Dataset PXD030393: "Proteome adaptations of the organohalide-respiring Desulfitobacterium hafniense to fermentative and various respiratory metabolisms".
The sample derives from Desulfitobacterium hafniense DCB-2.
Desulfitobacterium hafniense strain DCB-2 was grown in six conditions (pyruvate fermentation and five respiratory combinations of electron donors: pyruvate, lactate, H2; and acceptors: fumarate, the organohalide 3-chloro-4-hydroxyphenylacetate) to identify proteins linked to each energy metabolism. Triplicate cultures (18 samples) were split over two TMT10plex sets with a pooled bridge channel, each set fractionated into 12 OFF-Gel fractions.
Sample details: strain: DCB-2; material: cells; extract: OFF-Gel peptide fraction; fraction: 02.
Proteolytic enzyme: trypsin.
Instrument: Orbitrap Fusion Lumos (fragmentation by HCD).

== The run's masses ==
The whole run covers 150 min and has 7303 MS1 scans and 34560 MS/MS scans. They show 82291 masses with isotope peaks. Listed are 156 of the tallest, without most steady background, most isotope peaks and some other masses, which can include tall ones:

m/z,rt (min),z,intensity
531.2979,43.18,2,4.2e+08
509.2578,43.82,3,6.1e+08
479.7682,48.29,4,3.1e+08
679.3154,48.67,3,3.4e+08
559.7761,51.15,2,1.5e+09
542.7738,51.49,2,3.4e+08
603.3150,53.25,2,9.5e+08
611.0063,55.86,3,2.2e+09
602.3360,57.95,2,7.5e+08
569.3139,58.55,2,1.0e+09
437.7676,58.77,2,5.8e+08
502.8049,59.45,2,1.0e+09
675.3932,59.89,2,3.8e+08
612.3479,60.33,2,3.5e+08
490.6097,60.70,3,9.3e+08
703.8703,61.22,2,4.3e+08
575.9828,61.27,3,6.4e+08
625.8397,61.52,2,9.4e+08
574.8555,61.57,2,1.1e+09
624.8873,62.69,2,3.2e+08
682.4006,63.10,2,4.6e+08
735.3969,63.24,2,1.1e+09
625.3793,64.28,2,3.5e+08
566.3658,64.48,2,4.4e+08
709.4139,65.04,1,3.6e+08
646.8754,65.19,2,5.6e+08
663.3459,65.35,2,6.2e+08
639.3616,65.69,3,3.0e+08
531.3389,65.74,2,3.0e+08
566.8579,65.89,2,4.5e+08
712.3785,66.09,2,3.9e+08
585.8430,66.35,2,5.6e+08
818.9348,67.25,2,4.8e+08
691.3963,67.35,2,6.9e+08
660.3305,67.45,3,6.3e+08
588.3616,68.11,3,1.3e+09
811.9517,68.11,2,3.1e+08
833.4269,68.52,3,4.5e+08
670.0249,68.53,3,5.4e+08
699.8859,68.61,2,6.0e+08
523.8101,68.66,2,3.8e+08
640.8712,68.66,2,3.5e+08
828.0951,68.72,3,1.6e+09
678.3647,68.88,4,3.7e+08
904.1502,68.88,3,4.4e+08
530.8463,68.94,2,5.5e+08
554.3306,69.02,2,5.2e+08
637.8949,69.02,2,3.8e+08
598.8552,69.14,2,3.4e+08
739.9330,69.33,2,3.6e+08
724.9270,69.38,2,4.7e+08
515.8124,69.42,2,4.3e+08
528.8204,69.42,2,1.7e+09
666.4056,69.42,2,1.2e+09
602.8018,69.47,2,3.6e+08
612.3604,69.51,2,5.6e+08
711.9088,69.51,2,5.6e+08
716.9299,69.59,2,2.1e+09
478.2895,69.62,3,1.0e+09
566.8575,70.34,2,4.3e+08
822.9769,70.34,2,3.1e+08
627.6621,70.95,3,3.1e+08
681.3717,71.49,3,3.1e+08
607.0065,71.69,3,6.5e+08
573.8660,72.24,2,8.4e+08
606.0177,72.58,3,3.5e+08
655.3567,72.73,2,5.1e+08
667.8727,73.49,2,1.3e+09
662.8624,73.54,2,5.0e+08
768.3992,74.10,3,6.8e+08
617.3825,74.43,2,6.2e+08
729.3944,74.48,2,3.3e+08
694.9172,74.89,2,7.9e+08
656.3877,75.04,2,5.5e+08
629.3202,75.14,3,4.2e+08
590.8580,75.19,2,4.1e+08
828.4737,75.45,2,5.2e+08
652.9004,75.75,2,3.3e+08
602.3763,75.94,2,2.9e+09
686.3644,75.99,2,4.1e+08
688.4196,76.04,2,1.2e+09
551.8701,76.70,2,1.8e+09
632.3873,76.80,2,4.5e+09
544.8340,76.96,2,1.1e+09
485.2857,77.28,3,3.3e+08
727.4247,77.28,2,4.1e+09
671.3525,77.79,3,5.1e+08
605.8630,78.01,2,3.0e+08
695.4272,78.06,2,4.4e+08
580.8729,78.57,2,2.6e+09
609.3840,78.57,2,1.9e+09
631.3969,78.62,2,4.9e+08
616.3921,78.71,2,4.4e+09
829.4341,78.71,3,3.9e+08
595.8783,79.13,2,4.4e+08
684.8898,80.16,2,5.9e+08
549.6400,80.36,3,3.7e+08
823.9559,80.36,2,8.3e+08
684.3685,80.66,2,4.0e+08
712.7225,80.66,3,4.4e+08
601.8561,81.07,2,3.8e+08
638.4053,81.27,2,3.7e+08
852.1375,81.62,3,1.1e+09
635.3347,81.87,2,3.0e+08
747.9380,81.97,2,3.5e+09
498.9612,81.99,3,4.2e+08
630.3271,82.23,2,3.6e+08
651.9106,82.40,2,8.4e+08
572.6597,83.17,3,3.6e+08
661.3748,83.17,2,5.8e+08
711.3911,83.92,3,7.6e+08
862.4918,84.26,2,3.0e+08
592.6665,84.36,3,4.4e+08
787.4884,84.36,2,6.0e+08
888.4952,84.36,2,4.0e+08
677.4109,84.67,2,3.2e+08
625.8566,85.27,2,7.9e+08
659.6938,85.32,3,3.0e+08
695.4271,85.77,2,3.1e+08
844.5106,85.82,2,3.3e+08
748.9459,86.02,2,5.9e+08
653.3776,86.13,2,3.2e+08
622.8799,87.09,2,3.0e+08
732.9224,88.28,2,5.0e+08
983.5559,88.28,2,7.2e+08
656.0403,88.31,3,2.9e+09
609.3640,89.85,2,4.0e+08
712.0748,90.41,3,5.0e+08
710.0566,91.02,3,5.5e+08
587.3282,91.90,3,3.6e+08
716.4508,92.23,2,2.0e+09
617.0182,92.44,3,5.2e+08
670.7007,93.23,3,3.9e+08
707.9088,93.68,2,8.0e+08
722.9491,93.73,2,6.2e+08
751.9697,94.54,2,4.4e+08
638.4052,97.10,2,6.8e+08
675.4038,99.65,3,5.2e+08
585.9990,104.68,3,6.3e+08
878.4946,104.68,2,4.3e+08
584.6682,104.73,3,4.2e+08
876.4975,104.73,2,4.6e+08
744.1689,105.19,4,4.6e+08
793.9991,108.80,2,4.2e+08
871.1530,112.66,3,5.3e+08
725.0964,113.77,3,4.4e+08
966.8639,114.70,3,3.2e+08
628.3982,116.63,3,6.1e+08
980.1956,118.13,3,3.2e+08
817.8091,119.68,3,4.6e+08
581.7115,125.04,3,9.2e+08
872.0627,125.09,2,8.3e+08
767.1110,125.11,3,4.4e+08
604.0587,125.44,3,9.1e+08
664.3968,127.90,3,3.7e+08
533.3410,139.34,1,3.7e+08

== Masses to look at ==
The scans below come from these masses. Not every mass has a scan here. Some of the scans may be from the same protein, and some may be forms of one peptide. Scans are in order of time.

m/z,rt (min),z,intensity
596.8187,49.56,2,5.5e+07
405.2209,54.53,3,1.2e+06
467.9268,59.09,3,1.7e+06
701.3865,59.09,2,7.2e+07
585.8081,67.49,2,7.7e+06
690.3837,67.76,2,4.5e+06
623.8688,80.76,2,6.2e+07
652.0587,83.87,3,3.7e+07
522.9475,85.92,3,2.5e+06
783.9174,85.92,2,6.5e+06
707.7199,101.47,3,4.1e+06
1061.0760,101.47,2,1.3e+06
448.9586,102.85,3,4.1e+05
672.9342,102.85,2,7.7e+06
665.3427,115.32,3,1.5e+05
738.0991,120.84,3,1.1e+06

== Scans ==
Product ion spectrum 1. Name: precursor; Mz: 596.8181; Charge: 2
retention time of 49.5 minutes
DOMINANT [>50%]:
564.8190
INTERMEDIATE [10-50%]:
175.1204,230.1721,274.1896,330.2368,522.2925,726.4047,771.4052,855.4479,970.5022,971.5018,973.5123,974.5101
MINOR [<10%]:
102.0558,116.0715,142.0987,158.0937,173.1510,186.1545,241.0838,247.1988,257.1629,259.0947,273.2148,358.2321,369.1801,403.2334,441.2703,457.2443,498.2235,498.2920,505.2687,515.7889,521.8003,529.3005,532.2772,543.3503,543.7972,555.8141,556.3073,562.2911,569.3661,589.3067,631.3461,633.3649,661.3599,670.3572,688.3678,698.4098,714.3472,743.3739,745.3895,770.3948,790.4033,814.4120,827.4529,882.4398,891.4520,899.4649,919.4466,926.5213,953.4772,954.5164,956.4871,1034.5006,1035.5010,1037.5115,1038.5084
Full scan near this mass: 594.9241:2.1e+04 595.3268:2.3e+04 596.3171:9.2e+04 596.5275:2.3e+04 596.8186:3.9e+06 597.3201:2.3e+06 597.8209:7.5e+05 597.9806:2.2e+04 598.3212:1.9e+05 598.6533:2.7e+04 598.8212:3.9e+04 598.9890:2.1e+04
Likeliest peptide: [TMT6plex]-QM[Oxidation]GVEEVR (firm, 99%)
Protein: Transcription termination/antitermination protein NusG (nusG, B8G1U9)
Matched peaks: 175.12 (y(1)) | 274.19 (y(2)) | 403.23 (y(3)) | 532.28 (y(4)) | 631.35 (y(5)) | 688.37 (y(6)) | 358.23 (b(1)) | 505.27 (b(2)) | 562.29 (b(3)) | 661.36 (b(4)) | 790.40 (b(5)) | 919.45 (b(6)) | 158.09 (y(1)-NH3) | 257.16 (y(2)-NH3) | 670.36 (y(6)-H2O) | 771.41 (y(7)-CH4SO) | 441.27 (b(2)-CH4SO) | 498.29 (b(3)-CH4SO) | 726.40 (b(5)-CH4SO) | 855.45 (b(6)-CH4SO) | 954.52 (b(7)-CH4SO) | 330.24 (a(1)) | 633.36 (a(4)) | 891.45 (a(6)) | 564.82 (p-CH4SO^2) | 102.06 (imm. E) | 230.17 (cleaved tag)

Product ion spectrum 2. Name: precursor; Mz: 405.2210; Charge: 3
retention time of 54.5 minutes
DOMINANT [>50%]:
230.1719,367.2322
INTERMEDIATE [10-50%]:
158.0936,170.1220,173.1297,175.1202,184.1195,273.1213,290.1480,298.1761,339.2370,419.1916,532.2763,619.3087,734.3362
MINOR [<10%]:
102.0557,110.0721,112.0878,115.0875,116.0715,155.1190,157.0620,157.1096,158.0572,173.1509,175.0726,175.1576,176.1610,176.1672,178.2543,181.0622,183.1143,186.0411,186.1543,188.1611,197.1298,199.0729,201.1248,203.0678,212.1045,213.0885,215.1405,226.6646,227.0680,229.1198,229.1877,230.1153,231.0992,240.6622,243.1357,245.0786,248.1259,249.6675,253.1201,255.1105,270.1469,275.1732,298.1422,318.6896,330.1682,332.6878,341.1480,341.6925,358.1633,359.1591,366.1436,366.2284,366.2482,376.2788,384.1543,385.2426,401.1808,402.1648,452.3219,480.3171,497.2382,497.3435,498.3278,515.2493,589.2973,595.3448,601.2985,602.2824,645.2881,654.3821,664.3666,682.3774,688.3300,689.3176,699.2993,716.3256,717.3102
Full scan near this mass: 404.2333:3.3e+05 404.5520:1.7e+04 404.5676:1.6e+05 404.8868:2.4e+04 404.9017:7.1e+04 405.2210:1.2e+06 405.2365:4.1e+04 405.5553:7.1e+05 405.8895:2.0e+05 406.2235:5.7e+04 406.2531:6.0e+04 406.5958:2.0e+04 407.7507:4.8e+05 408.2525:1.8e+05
Likeliest peptide: [TMT6plex]-HLN[Deamidated]SLEDR (firm, 99%)
Protein: YicC family protein (Dhaf_3896, B8FSC4)
Matched peaks: 175.12 (y(1)) | 290.15 (y(2)) | 419.19 (y(3)) | 532.28 (y(4)) | 619.31 (y(5)) | 734.34 (y(6)) | 367.23 (b(1)) | 184.12 (b(1)^2) | 480.32 (b(2)) | 240.66 (b(2)^2) | 595.34 (b(3)) | 298.18 (b(3)^2) | 682.38 (b(4)) | 341.69 (b(4)^2) | 157.11 (y(1)-H2O) | 158.09 (y(1)-NH3) | 273.12 (y(2)-NH3) | 401.18 (y(3)-H2O) | 402.16 (y(3)-NH3) | 515.25 (y(4)-NH3) | 601.30 (y(5)-H2O) | 602.28 (y(5)-NH3) | 716.33 (y(6)-H2O) | 717.31 (y(6)-NH3) | 359.16 (y(6)-NH3^2) | 664.37 (b(4)-H2O) | 332.69 (b(4)-H2O^2) | 339.24 (a(1)) | 452.32 (a(2)) | 654.38 (a(4)) | 173.13 (SL-CO internal) | 175.07 (N[Deamidated]S-CO internal) | 183.11 (SL-H2O internal) | 201.12 (SL internal) | 203.07 (N[Deamidated]S internal) | 215.14 (LE-CO internal) | 227.07 (ED-H2O internal) | 229.12 (LN[Deamidated] internal) | 243.14 (LE internal) | 245.08 (ED internal) | 330.17 (SLE internal) | 358.16 (LED internal) | 102.06 (imm. E) | 110.07 (imm. H) | 112.09 (imm. R-NH3) | 230.17 (cleaved tag)

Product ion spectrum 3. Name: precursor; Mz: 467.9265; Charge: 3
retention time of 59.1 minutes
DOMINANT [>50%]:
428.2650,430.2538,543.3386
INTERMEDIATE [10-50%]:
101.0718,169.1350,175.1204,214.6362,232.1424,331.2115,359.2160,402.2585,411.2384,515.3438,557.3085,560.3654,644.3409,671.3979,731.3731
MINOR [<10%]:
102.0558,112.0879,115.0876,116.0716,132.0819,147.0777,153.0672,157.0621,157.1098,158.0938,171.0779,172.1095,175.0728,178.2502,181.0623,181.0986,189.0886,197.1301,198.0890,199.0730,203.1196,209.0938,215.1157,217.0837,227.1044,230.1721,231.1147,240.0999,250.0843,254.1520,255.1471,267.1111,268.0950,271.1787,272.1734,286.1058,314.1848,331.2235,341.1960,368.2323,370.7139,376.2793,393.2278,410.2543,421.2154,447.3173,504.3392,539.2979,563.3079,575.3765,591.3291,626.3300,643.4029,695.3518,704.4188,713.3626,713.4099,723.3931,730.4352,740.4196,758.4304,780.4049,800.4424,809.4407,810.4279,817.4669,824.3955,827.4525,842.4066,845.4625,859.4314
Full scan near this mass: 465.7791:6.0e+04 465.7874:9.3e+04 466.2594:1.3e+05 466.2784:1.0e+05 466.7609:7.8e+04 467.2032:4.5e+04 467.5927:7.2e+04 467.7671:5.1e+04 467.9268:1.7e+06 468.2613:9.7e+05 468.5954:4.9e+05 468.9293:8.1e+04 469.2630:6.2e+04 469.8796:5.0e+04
Likeliest peptide: [TMT6plex]-EALQSSEPVGR (firm, 99%)
Protein: YicC family protein (Dhaf_3896, B8FSC4)
Matched peaks: 175.12 (y(1)) | 232.14 (y(2)) | 331.21 (y(3)) | 428.27 (y(4)) | 214.64 (y(4)^2) | 557.31 (y(5)) | 644.34 (y(6)) | 731.37 (y(7)) | 859.43 (y(8)) | 359.22 (b(1)) | 430.25 (b(2)) | 543.34 (b(3)) | 671.40 (b(4)) | 758.43 (b(5)) | 845.46 (b(6)) | 157.11 (y(1)-H2O) | 158.09 (y(1)-NH3) | 215.12 (y(2)-NH3) | 314.18 (y(3)-NH3) | 410.25 (y(4)-H2O) | 411.24 (y(4)-NH3) | 539.30 (y(5)-H2O) | 626.33 (y(6)-H2O) | 713.36 (y(7)-H2O) | 842.41 (y(8)-NH3) | 421.22 (y(8)-H2O^2) | 740.42 (b(5)-H2O) | 827.45 (b(6)-H2O) | 331.22 (a(1)) | 402.26 (a(2)) | 515.34 (a(3)) | 643.40 (a(4)) | 730.44 (a(5)) | 817.47 (a(6)) | 147.08 (SS-CO internal) | 157.06 (SS-H2O internal) | 169.14 (PV-CO internal) | 175.07 (SS internal) | 189.09 (SE-CO internal) | 197.13 (PV internal) | 199.07 (SE-H2O internal) | 209.09 (EP-H2O internal) | 217.08 (SE internal) | 227.10 (EP internal) | 254.15 (PVG internal) | 101.07 (imm. Q) | 102.06 (imm. E) | 112.09 (imm. R-NH3) | 230.17 (cleaved tag)

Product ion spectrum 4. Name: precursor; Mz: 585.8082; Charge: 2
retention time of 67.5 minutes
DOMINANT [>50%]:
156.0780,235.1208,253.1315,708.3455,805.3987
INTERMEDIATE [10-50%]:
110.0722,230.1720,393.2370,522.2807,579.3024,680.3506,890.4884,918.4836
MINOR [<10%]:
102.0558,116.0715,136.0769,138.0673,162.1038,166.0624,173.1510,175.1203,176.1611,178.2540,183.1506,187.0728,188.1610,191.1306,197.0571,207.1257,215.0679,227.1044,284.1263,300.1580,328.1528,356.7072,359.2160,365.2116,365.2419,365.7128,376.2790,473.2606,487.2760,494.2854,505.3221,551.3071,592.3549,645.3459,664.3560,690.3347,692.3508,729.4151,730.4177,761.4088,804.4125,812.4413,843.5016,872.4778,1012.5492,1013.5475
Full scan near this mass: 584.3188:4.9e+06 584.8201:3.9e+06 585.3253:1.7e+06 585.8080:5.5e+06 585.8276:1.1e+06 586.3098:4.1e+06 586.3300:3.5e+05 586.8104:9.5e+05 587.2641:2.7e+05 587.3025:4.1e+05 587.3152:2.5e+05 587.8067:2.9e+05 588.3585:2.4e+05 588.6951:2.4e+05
Likeliest peptide: [TMT6plex]-YEGEPIPH (firm, 99%)
Protein: Putative transcriptional regulator, GntR family (Dhaf_3288, B8G2F6)
Matched peaks: 156.08 (y(1)) | 253.13 (y(2)) | 393.24 (b(1)) | 522.28 (b(2)) | 579.30 (b(3)) | 708.35 (b(4)) | 805.40 (b(5)) | 918.48 (b(6)) | 138.07 (y(1)-H2O) | 235.12 (y(2)-H2O) | 690.33 (b(4)-H2O) | 365.24 (a(1)) | 494.29 (a(2)) | 551.31 (a(3)) | 680.35 (a(4)) | 890.49 (a(6)) | 187.07 (EG internal) | 227.10 (EP internal) | 284.13 (GEP internal) | 102.06 (imm. E) | 110.07 (imm. H) | 136.08 (imm. Y) | 230.17 (cleaved tag)

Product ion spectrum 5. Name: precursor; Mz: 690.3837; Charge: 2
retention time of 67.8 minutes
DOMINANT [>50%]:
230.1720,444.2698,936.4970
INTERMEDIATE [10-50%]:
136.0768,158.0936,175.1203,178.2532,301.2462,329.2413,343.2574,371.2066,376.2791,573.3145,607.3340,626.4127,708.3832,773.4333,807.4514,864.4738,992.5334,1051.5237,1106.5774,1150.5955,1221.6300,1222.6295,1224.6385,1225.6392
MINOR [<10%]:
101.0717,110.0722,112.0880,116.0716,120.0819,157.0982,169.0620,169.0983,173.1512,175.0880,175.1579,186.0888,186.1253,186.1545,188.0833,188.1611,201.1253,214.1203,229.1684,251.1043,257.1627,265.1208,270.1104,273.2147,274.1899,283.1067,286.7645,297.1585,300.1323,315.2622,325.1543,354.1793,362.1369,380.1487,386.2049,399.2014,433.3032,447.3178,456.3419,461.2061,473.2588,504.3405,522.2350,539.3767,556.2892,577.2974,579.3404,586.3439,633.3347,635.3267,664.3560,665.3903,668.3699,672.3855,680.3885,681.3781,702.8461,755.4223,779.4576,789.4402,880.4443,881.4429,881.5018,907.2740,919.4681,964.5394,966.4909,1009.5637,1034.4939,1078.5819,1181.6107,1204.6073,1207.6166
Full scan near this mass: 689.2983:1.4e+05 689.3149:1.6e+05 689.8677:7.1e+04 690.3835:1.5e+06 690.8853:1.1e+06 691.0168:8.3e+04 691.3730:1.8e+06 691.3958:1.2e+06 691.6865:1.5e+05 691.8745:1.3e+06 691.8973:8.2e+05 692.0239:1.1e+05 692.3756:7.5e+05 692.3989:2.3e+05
Likeliest peptide: [TMT6plex]-VDYTVGQNVR (firm, 99%)
Protein: Transcription termination/antitermination protein NusG (nusG, B8G1U9)
Matched peaks: 175.12 (y(1)) | 274.19 (y(2)) | 573.31 (y(5)) | 672.39 (y(6)) | 773.43 (y(7)) | 936.50 (y(8)) | 1051.52 (y(9)) | 329.24 (b(1)) | 444.27 (b(2)) | 607.33 (b(3)) | 708.38 (b(4)) | 807.45 (b(5)) | 864.47 (b(6)) | 992.53 (b(7)) | 1106.58 (b(8)) | 158.09 (y(1)-NH3) | 257.16 (y(2)-NH3) | 371.21 (y(3)-NH3) | 556.29 (y(5)-NH3) | 755.42 (y(7)-H2O) | 919.47 (y(8)-NH3) | 1034.49 (y(9)-NH3) | 789.44 (b(5)-H2O) | 301.25 (a(1)) | 579.34 (a(3)) | 680.39 (a(4)) | 779.46 (a(5)) | 964.54 (a(7)) | 1078.58 (a(8)) | 681.38 (p-H2O^2) | 157.10 (VG internal) | 186.09 (GQ internal) | 186.13 (NV-CO internal) | 201.13 (TV internal) | 214.12 (NV internal) | 265.12 (YT internal) | 300.13 (GQN internal) | 362.14 (DYT-H2O internal) | 380.15 (DYT internal) | 386.20 (TVGQ internal) | 399.20 (VGQN internal) | 101.07 (imm. Q) | 112.09 (imm. R-NH3) | 136.08 (imm. Y) | 230.17 (cleaved tag)

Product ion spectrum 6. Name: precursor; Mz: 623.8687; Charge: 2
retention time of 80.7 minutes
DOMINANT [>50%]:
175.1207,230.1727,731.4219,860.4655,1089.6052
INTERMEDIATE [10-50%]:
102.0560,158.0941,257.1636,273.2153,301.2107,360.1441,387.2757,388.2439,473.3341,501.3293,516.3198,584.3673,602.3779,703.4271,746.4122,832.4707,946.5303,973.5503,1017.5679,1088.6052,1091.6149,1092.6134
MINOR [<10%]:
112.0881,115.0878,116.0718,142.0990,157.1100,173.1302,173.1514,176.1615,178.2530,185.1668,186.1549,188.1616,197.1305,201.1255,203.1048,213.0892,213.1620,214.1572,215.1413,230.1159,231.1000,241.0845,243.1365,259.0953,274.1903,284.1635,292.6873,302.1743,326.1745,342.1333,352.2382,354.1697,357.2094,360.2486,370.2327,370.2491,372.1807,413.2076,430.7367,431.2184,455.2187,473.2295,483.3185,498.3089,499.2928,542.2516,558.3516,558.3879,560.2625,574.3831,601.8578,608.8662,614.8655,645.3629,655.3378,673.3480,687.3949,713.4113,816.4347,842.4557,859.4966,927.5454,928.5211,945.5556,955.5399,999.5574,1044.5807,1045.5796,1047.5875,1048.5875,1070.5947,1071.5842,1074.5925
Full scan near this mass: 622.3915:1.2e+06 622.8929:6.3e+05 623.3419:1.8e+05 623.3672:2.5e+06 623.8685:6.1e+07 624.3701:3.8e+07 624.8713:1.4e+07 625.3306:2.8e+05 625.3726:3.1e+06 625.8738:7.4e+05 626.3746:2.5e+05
Likeliest peptide: [TMT6plex]-ASITEELVR (firm, 99%)
Protein: YicC family protein (Dhaf_3896, B8FSC4)
Matched peaks: 175.12 (y(1)) | 274.19 (y(2)) | 387.28 (y(3)) | 516.32 (y(4)) | 645.36 (y(5)) | 746.41 (y(6)) | 859.50 (y(7)) | 946.53 (y(8)) | 301.21 (b(1)) | 388.24 (b(2)) | 501.33 (b(3)) | 602.38 (b(4)) | 731.42 (b(5)) | 860.47 (b(6)) | 973.55 (b(7)) | 157.11 (y(1)-H2O) | 158.09 (y(1)-NH3) | 257.16 (y(2)-NH3) | 370.25 (y(3)-NH3) | 498.31 (y(4)-H2O) | 499.29 (y(4)-NH3) | 928.52 (y(8)-H2O) | 370.23 (b(2)-H2O) | 483.32 (b(3)-H2O) | 584.37 (b(4)-H2O) | 713.41 (b(5)-H2O) | 842.46 (b(6)-H2O) | 955.54 (b(7)-H2O) | 273.22 (a(1)) | 360.25 (a(2)) | 473.33 (a(3)) | 574.38 (a(4)) | 703.43 (a(5)) | 832.47 (a(6)) | 945.56 (a(7)) | 614.87 (p-H2O^2) | 173.13 (SI-CO internal) | 185.17 (LV-CO internal) | 197.13 (IT-H2O internal) | 201.13 (SI internal) | 203.10 (TE-CO internal) | 213.09 (TE-H2O internal) | 213.16 (LV internal) | 215.14 (IT internal) | 231.10 (TE internal) | 241.08 (EE-H2O internal) | 243.14 (EL internal) | 259.10 (EE internal) | 284.16 (SIT-H2O internal) | 302.17 (SIT internal) | 342.13 (TEE-H2O internal) | 354.17 (EEL-H2O internal) | 360.14 (TEE internal) | 372.18 (EEL internal) | 431.22 (SITE internal) | 473.23 (ITEE internal) | 102.06 (imm. E) | 112.09 (imm. R-NH3) | 230.17 (cleaved tag)

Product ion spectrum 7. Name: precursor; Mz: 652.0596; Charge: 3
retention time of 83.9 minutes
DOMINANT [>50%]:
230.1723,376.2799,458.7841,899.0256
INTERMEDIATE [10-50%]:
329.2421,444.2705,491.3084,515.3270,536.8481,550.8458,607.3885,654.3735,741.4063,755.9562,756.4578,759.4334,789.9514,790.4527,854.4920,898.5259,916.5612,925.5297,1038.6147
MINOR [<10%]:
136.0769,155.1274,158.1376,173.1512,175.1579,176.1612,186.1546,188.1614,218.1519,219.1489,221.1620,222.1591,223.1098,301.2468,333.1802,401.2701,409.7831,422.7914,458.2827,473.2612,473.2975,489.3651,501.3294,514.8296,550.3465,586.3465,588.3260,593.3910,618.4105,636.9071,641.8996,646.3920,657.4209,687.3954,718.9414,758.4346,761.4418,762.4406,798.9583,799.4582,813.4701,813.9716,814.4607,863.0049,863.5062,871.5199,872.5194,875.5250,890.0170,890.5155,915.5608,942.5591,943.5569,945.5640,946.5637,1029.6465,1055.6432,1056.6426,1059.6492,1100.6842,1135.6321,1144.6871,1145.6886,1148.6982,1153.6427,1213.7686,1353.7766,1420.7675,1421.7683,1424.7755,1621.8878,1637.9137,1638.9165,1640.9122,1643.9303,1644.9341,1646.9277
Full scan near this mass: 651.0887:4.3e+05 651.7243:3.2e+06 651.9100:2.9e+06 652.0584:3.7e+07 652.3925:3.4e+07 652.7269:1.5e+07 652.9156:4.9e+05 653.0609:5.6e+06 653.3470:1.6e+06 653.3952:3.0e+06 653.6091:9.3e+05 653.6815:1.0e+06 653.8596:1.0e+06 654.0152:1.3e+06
Likeliest peptide: [TMT6plex]-VDK[TMT6plex]DLALSYDK[TMT6plex] (firm, 99%)
Protein: YicC family protein (Dhaf_3896, B8FSC4)
Matched peaks: 376.28 (y(1)) | 491.31 (y(2)) | 654.37 (y(3)) | 741.41 (y(4)) | 854.49 (y(5)) | 925.53 (y(6)) | 1038.61 (y(7)) | 1153.64 (y(8)) | 755.96 (y(9)^2) | 813.47 (y(10)^2) | 329.24 (b(1)) | 444.27 (b(2)) | 401.27 (b(3)^2) | 916.56 (b(4)) | 458.78 (b(4)^2) | 1029.65 (b(5)) | 515.33 (b(5)^2) | 1100.68 (b(6)) | 550.85 (b(6)^2) | 1213.77 (b(7)) | 607.39 (b(7)^2) | 789.95 (b(10)^2) | 473.30 (y(2)-H2O) | 1135.63 (y(8)-H2O) | 641.90 (b(8)-H2O^2) | 301.25 (a(1)) | 646.39 (p-NH3^3) | 588.33 (DK[TMT6plex]D internal) | 657.42 (K[TMT6plex]DLA internal) | 136.08 (imm. Y) | 230.17 (cleaved tag) | 756.46 (y(9)^2 M+1) | 790.45 (b(10)^2 M+1) | 813.97 (y(10)^2 M+1)

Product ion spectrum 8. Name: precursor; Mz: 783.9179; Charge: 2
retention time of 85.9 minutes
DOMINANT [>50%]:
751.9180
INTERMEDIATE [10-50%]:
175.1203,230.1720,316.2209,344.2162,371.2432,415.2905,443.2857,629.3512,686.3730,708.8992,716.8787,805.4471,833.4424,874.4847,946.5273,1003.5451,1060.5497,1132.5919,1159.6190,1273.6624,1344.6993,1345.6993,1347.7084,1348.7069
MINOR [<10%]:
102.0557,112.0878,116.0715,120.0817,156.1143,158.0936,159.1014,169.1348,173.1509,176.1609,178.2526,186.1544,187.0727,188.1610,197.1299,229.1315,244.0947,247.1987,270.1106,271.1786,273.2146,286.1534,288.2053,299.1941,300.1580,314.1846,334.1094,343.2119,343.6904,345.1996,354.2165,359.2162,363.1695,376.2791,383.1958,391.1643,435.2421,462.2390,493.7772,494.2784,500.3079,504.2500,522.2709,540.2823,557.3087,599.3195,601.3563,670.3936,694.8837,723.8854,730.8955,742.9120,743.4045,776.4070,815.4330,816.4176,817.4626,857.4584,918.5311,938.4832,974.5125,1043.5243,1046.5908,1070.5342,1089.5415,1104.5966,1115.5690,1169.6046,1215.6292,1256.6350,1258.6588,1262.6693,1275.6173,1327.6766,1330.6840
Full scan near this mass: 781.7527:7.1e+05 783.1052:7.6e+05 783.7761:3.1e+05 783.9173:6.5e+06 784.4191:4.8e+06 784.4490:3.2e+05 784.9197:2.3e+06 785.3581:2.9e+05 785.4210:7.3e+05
Likeliest peptide: [TMT6plex]-NVGEGFIGEM[Oxidation]LR (firm, 99%)
Protein: Putative transcriptional regulator, GntR family (Dhaf_3288, B8G2F6)
Matched peaks: 175.12 (y(1)) | 288.21 (y(2)) | 435.24 (y(3)) | 938.48 (y(8)) | 344.22 (b(1)) | 443.29 (b(2)) | 500.31 (b(3)) | 629.35 (b(4)) | 686.37 (b(5)) | 833.44 (b(6)) | 946.53 (b(7)) | 1003.55 (b(8)) | 1132.59 (b(9)) | 158.09 (y(1)-NH3) | 271.18 (y(2)-NH3) | 371.24 (y(3)-CH4SO) | 557.31 (y(5)-CH4SO) | 670.39 (y(6)-CH4SO) | 817.46 (y(7)-CH4SO) | 874.48 (y(8)-CH4SO) | 1060.55 (y(10)-CH4SO) | 1159.62 (y(11)-CH4SO) | 815.43 (b(6)-H2O) | 816.42 (b(6)-NH3) | 1115.57 (b(9)-NH3) | 1215.63 (b(10)-CH4SO) | 316.22 (a(1)) | 415.29 (a(2)) | 601.36 (a(4)) | 805.45 (a(6)) | 918.53 (a(7)) | 1104.60 (a(9)) | 751.92 (p-CH4SO^2) | 244.09 (GEG internal) | 300.16 (IGE internal) | 334.11 (GEM[Oxidation] internal) | 391.16 (GEGF internal) | 102.06 (imm. E) | 112.09 (imm. R-NH3) | 120.08 (imm. F) | 230.17 (cleaved tag)

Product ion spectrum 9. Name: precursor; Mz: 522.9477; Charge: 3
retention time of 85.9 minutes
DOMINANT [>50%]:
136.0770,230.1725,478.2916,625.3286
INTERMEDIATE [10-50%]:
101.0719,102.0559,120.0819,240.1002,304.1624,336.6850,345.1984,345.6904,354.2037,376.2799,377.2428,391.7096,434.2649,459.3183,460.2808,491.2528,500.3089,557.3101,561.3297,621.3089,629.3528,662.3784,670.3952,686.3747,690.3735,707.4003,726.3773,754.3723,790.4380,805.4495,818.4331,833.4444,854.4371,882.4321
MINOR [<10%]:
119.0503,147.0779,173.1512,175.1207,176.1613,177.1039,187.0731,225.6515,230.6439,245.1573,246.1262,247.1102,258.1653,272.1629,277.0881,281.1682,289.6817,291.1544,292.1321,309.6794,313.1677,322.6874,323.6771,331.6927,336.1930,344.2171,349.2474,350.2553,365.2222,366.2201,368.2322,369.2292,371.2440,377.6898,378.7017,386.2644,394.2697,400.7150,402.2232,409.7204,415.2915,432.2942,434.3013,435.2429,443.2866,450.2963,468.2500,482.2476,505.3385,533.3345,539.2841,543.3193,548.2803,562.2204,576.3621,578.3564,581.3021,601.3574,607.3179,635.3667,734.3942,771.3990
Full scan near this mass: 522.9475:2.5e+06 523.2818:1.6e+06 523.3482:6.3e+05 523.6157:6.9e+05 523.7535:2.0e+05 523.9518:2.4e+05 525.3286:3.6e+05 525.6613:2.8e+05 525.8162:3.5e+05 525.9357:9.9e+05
Same neutral mass as scan 8, at another charge and at about the same time. Recurring here: that scan's b(1), b(2), b(3), b(4), b(5), b(6), y(1) and y(3).
Likeliest peptide: [TMT6plex]-NVGEGFIGEM[Oxidation]LR (good, 90%)
Protein: Putative transcriptional regulator, GntR family (Dhaf_3288, B8G2F6)
Matched peaks: 175.12 (y(1)) | 435.24 (y(3)) | 621.31 (y(5)) | 734.39 (y(6)) | 344.22 (b(1)) | 443.29 (b(2)) | 500.31 (b(3)) | 629.35 (b(4)) | 686.37 (b(5)) | 833.44 (b(6)) | 371.24 (y(3)-CH4SO) | 557.31 (y(5)-CH4SO) | 670.40 (y(6)-CH4SO) | 415.29 (a(2)) | 601.36 (a(4)) | 805.45 (a(6)) | 102.06 (imm. E) | 120.08 (imm. F) | 230.17 (cleaved tag)

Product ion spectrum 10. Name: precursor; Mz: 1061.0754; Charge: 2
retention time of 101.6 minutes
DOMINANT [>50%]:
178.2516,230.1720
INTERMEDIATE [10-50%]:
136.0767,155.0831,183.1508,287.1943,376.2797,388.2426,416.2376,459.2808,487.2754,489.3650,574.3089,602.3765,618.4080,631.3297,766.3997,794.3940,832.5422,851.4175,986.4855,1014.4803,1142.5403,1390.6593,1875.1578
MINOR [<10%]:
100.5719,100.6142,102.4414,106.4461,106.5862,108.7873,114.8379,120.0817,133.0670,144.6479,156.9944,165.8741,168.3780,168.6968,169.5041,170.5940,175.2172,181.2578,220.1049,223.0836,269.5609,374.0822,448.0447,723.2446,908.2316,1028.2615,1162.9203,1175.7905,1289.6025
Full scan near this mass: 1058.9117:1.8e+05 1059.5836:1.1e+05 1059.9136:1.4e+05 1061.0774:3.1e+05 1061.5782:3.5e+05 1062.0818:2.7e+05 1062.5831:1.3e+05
Likeliest peptide: [TMT6plex]-GEASGYGYQFTIELK[TMT6plex] (firm, 99%)
Protein: YicC family protein (Dhaf_3896, B8FSC4)
Matched peaks: 376.28 (y(1)) | 489.37 (y(2)) | 618.41 (y(3)) | 832.54 (y(5)) | 287.19 (b(1)) | 416.24 (b(2)) | 487.28 (b(3)) | 574.31 (b(4)) | 631.33 (b(5)) | 794.39 (b(6)) | 851.42 (b(7)) | 1014.48 (b(8)) | 1142.54 (b(9)) | 1289.60 (b(10)) | 1390.66 (b(11)) | 388.24 (a(2)) | 459.28 (a(3)) | 766.40 (a(6)) | 986.49 (a(8)) | 120.08 (imm. F) | 136.08 (imm. Y) | 230.17 (cleaved tag)

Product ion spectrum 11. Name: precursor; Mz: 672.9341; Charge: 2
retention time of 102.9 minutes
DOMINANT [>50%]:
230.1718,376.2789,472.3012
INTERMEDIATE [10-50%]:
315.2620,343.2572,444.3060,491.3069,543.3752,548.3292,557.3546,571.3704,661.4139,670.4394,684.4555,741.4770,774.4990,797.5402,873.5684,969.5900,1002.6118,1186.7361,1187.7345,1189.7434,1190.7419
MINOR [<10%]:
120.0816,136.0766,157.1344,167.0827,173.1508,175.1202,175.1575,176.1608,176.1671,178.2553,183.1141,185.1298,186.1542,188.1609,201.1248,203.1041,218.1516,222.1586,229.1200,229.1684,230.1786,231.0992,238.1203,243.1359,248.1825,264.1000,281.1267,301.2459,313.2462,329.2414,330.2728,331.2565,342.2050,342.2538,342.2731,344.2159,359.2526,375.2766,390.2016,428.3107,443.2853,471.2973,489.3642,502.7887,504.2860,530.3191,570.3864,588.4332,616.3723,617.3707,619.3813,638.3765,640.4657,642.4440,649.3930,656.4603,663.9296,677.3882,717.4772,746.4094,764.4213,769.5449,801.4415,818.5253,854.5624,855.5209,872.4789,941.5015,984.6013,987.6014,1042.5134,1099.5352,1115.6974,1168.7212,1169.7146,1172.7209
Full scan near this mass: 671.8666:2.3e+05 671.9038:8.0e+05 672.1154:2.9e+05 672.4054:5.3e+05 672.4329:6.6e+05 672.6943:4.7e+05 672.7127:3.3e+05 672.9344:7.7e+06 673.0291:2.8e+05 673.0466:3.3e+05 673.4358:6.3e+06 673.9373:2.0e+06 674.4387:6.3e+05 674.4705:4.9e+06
Likeliest peptide: [TMT6plex]-IEVLLGDK[TMT6plex] (firm, 99%)
Protein: YicC family protein (Dhaf_3896, B8FSC4)
Matched peaks: 376.28 (y(1)) | 491.31 (y(2)) | 548.33 (y(3)) | 661.41 (y(4)) | 774.50 (y(5)) | 873.57 (y(6)) | 1002.61 (y(7)) | 343.26 (b(1)) | 472.30 (b(2)) | 571.37 (b(3)) | 684.46 (b(4)) | 797.54 (b(5)) | 854.56 (b(6)) | 969.59 (b(7)) | 359.25 (y(1)-NH3) | 530.32 (y(3)-H2O) | 984.60 (y(7)-H2O) | 315.26 (a(1)) | 444.31 (a(2)) | 543.38 (a(3)) | 656.46 (a(4)) | 769.54 (a(5)) | 663.93 (p-H2O^2) | 201.12 (EV-CO internal) | 229.12 (EV internal) | 342.21 (EVL internal) | 230.17 (cleaved tag)

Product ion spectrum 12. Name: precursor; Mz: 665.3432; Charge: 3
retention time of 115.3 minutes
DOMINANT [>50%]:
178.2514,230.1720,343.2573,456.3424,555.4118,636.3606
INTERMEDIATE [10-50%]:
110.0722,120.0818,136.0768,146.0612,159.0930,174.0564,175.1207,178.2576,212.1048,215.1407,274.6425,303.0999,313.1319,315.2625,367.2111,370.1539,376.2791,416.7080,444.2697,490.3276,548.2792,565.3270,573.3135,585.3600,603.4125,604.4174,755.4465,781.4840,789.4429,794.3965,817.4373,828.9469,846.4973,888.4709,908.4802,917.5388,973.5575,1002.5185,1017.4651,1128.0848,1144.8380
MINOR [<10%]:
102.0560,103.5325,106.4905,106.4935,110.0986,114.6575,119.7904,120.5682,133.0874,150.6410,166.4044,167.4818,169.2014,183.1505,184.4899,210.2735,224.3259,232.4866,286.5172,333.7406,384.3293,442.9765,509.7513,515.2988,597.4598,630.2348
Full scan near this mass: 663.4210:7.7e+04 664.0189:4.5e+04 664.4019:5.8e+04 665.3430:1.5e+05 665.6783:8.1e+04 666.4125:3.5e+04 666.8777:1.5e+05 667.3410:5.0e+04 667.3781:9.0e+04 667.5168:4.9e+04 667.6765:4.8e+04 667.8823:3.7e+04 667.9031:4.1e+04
Likeliest peptide: no confident match

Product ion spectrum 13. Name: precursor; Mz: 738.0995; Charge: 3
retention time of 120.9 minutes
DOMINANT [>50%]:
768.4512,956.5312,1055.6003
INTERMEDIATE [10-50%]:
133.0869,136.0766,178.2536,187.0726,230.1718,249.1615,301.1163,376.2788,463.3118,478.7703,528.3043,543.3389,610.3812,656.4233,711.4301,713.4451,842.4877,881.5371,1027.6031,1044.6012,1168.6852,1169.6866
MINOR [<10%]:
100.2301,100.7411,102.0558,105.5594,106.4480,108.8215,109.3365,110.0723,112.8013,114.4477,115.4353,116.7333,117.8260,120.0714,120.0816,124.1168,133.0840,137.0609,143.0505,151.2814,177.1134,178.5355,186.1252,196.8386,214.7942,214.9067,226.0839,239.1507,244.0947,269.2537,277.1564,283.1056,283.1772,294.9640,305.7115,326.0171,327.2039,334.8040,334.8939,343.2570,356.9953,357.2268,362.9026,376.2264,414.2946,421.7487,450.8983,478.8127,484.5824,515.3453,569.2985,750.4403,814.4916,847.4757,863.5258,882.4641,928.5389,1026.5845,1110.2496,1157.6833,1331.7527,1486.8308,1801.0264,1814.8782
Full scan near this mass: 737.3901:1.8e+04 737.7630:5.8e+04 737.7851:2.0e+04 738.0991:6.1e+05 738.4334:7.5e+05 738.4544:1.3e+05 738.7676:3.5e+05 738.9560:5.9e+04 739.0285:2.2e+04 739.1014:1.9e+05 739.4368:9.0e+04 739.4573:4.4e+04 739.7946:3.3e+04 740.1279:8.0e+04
Likeliest peptide: [TMT6plex]-LAELGENVIYLGTFSK[TMT6plex] (firm, 99%)
Protein: Putative transcriptional regulator, GntR family (Dhaf_3288, B8G2F6)
Matched peaks: 376.28 (y(1)) | 463.31 (y(2)) | 610.38 (y(3)) | 711.43 (y(4)) | 768.45 (y(5)) | 881.54 (y(6)) | 1044.60 (y(7)) | 1157.68 (y(8)) | 343.26 (b(1)) | 414.29 (b(2)) | 543.34 (b(3)) | 656.42 (b(4)) | 713.45 (b(5)) | 842.49 (b(6)) | 956.53 (b(7)) | 1055.60 (b(8)) | 1168.69 (b(9)) | 1331.75 (b(10)) | 750.44 (y(5)-H2O) | 863.53 (y(6)-H2O) | 1026.58 (y(7)-H2O) | 515.35 (a(3)) | 814.49 (a(6)) | 928.54 (a(7)) | 1027.60 (a(8)) | 187.07 (GE internal) | 226.08 (EN-H2O internal) | 244.09 (EN internal) | 249.16 (IY-CO internal) | 277.16 (IY internal) | 283.11 (GEN-H2O internal) | 301.12 (GEN internal) | 327.20 (NVI internal) | 376.23 (VIY internal) | 102.06 (imm. E) | 120.08 (imm. F) | 136.08 (imm. Y) | 230.17 (cleaved tag) | 1169.69 (b(9) M+1)

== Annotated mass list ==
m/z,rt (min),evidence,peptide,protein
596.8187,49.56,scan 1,[TMT6plex]-QM[Oxidation]GVEEVR,nusG
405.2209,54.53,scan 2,[TMT6plex]-HLN[Deamidated]SLEDR,YicC family protein (B8FSC4)
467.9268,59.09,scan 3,[TMT6plex]-EALQSSEPVGR,YicC family protein (B8FSC4)
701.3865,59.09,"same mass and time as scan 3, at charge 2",[TMT6plex]-EALQSSEPVGR,YicC family protein (B8FSC4)
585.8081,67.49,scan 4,[TMT6plex]-YEGEPIPH,"Putative transcriptional regulator, GntR family (B8G2F6)"
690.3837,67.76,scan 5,[TMT6plex]-VDYTVGQNVR,nusG
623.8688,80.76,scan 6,[TMT6plex]-ASITEELVR,YicC family protein (B8FSC4)
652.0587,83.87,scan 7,[TMT6plex]-VDK[TMT6plex]DLALSYDK[TMT6plex],YicC family protein (B8FSC4)
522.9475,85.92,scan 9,[TMT6plex]-NVGEGFIGEM[Oxidation]LR,"Putative transcriptional regulator, GntR family (B8G2F6)"
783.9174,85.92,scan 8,[TMT6plex]-NVGEGFIGEM[Oxidation]LR,"Putative transcriptional regulator, GntR family (B8G2F6)"
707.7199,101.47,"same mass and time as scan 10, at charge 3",[TMT6plex]-GEASGYGYQFTIELK[TMT6plex],YicC family protein (B8FSC4)
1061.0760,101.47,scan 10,[TMT6plex]-GEASGYGYQFTIELK[TMT6plex],YicC family protein (B8FSC4)
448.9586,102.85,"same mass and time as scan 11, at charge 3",[TMT6plex]-IEVLLGDK[TMT6plex],YicC family protein (B8FSC4)
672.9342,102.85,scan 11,[TMT6plex]-IEVLLGDK[TMT6plex],YicC family protein (B8FSC4)
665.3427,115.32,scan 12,not assigned,-
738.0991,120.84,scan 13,[TMT6plex]-LAELGENVIYLGTFSK[TMT6plex],"Putative transcriptional regulator, GntR family (B8G2F6)"

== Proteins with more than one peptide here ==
- Scans 1 and 5: 2 peptides of Transcription termination/antitermination protein NusG (nusG, B8G1U9). These scans cover residues 109-116 and 119-128 of its 175 residues.
- Scans 2, 3, 6, 7, 10 and 11: 6 peptides of YicC family protein (Dhaf_3896, B8FSC4). These scans cover residues 7-21, 37-44, 76-86, 188-195, 214-222 and 232-242 of its 289 residues.
- Scans 4, 8, 9 and 13: 3 peptides of Putative transcriptional regulator, GntR family (Dhaf_3288, B8G2F6). These scans cover residues 9-20 and 208-231 of its 386 residues.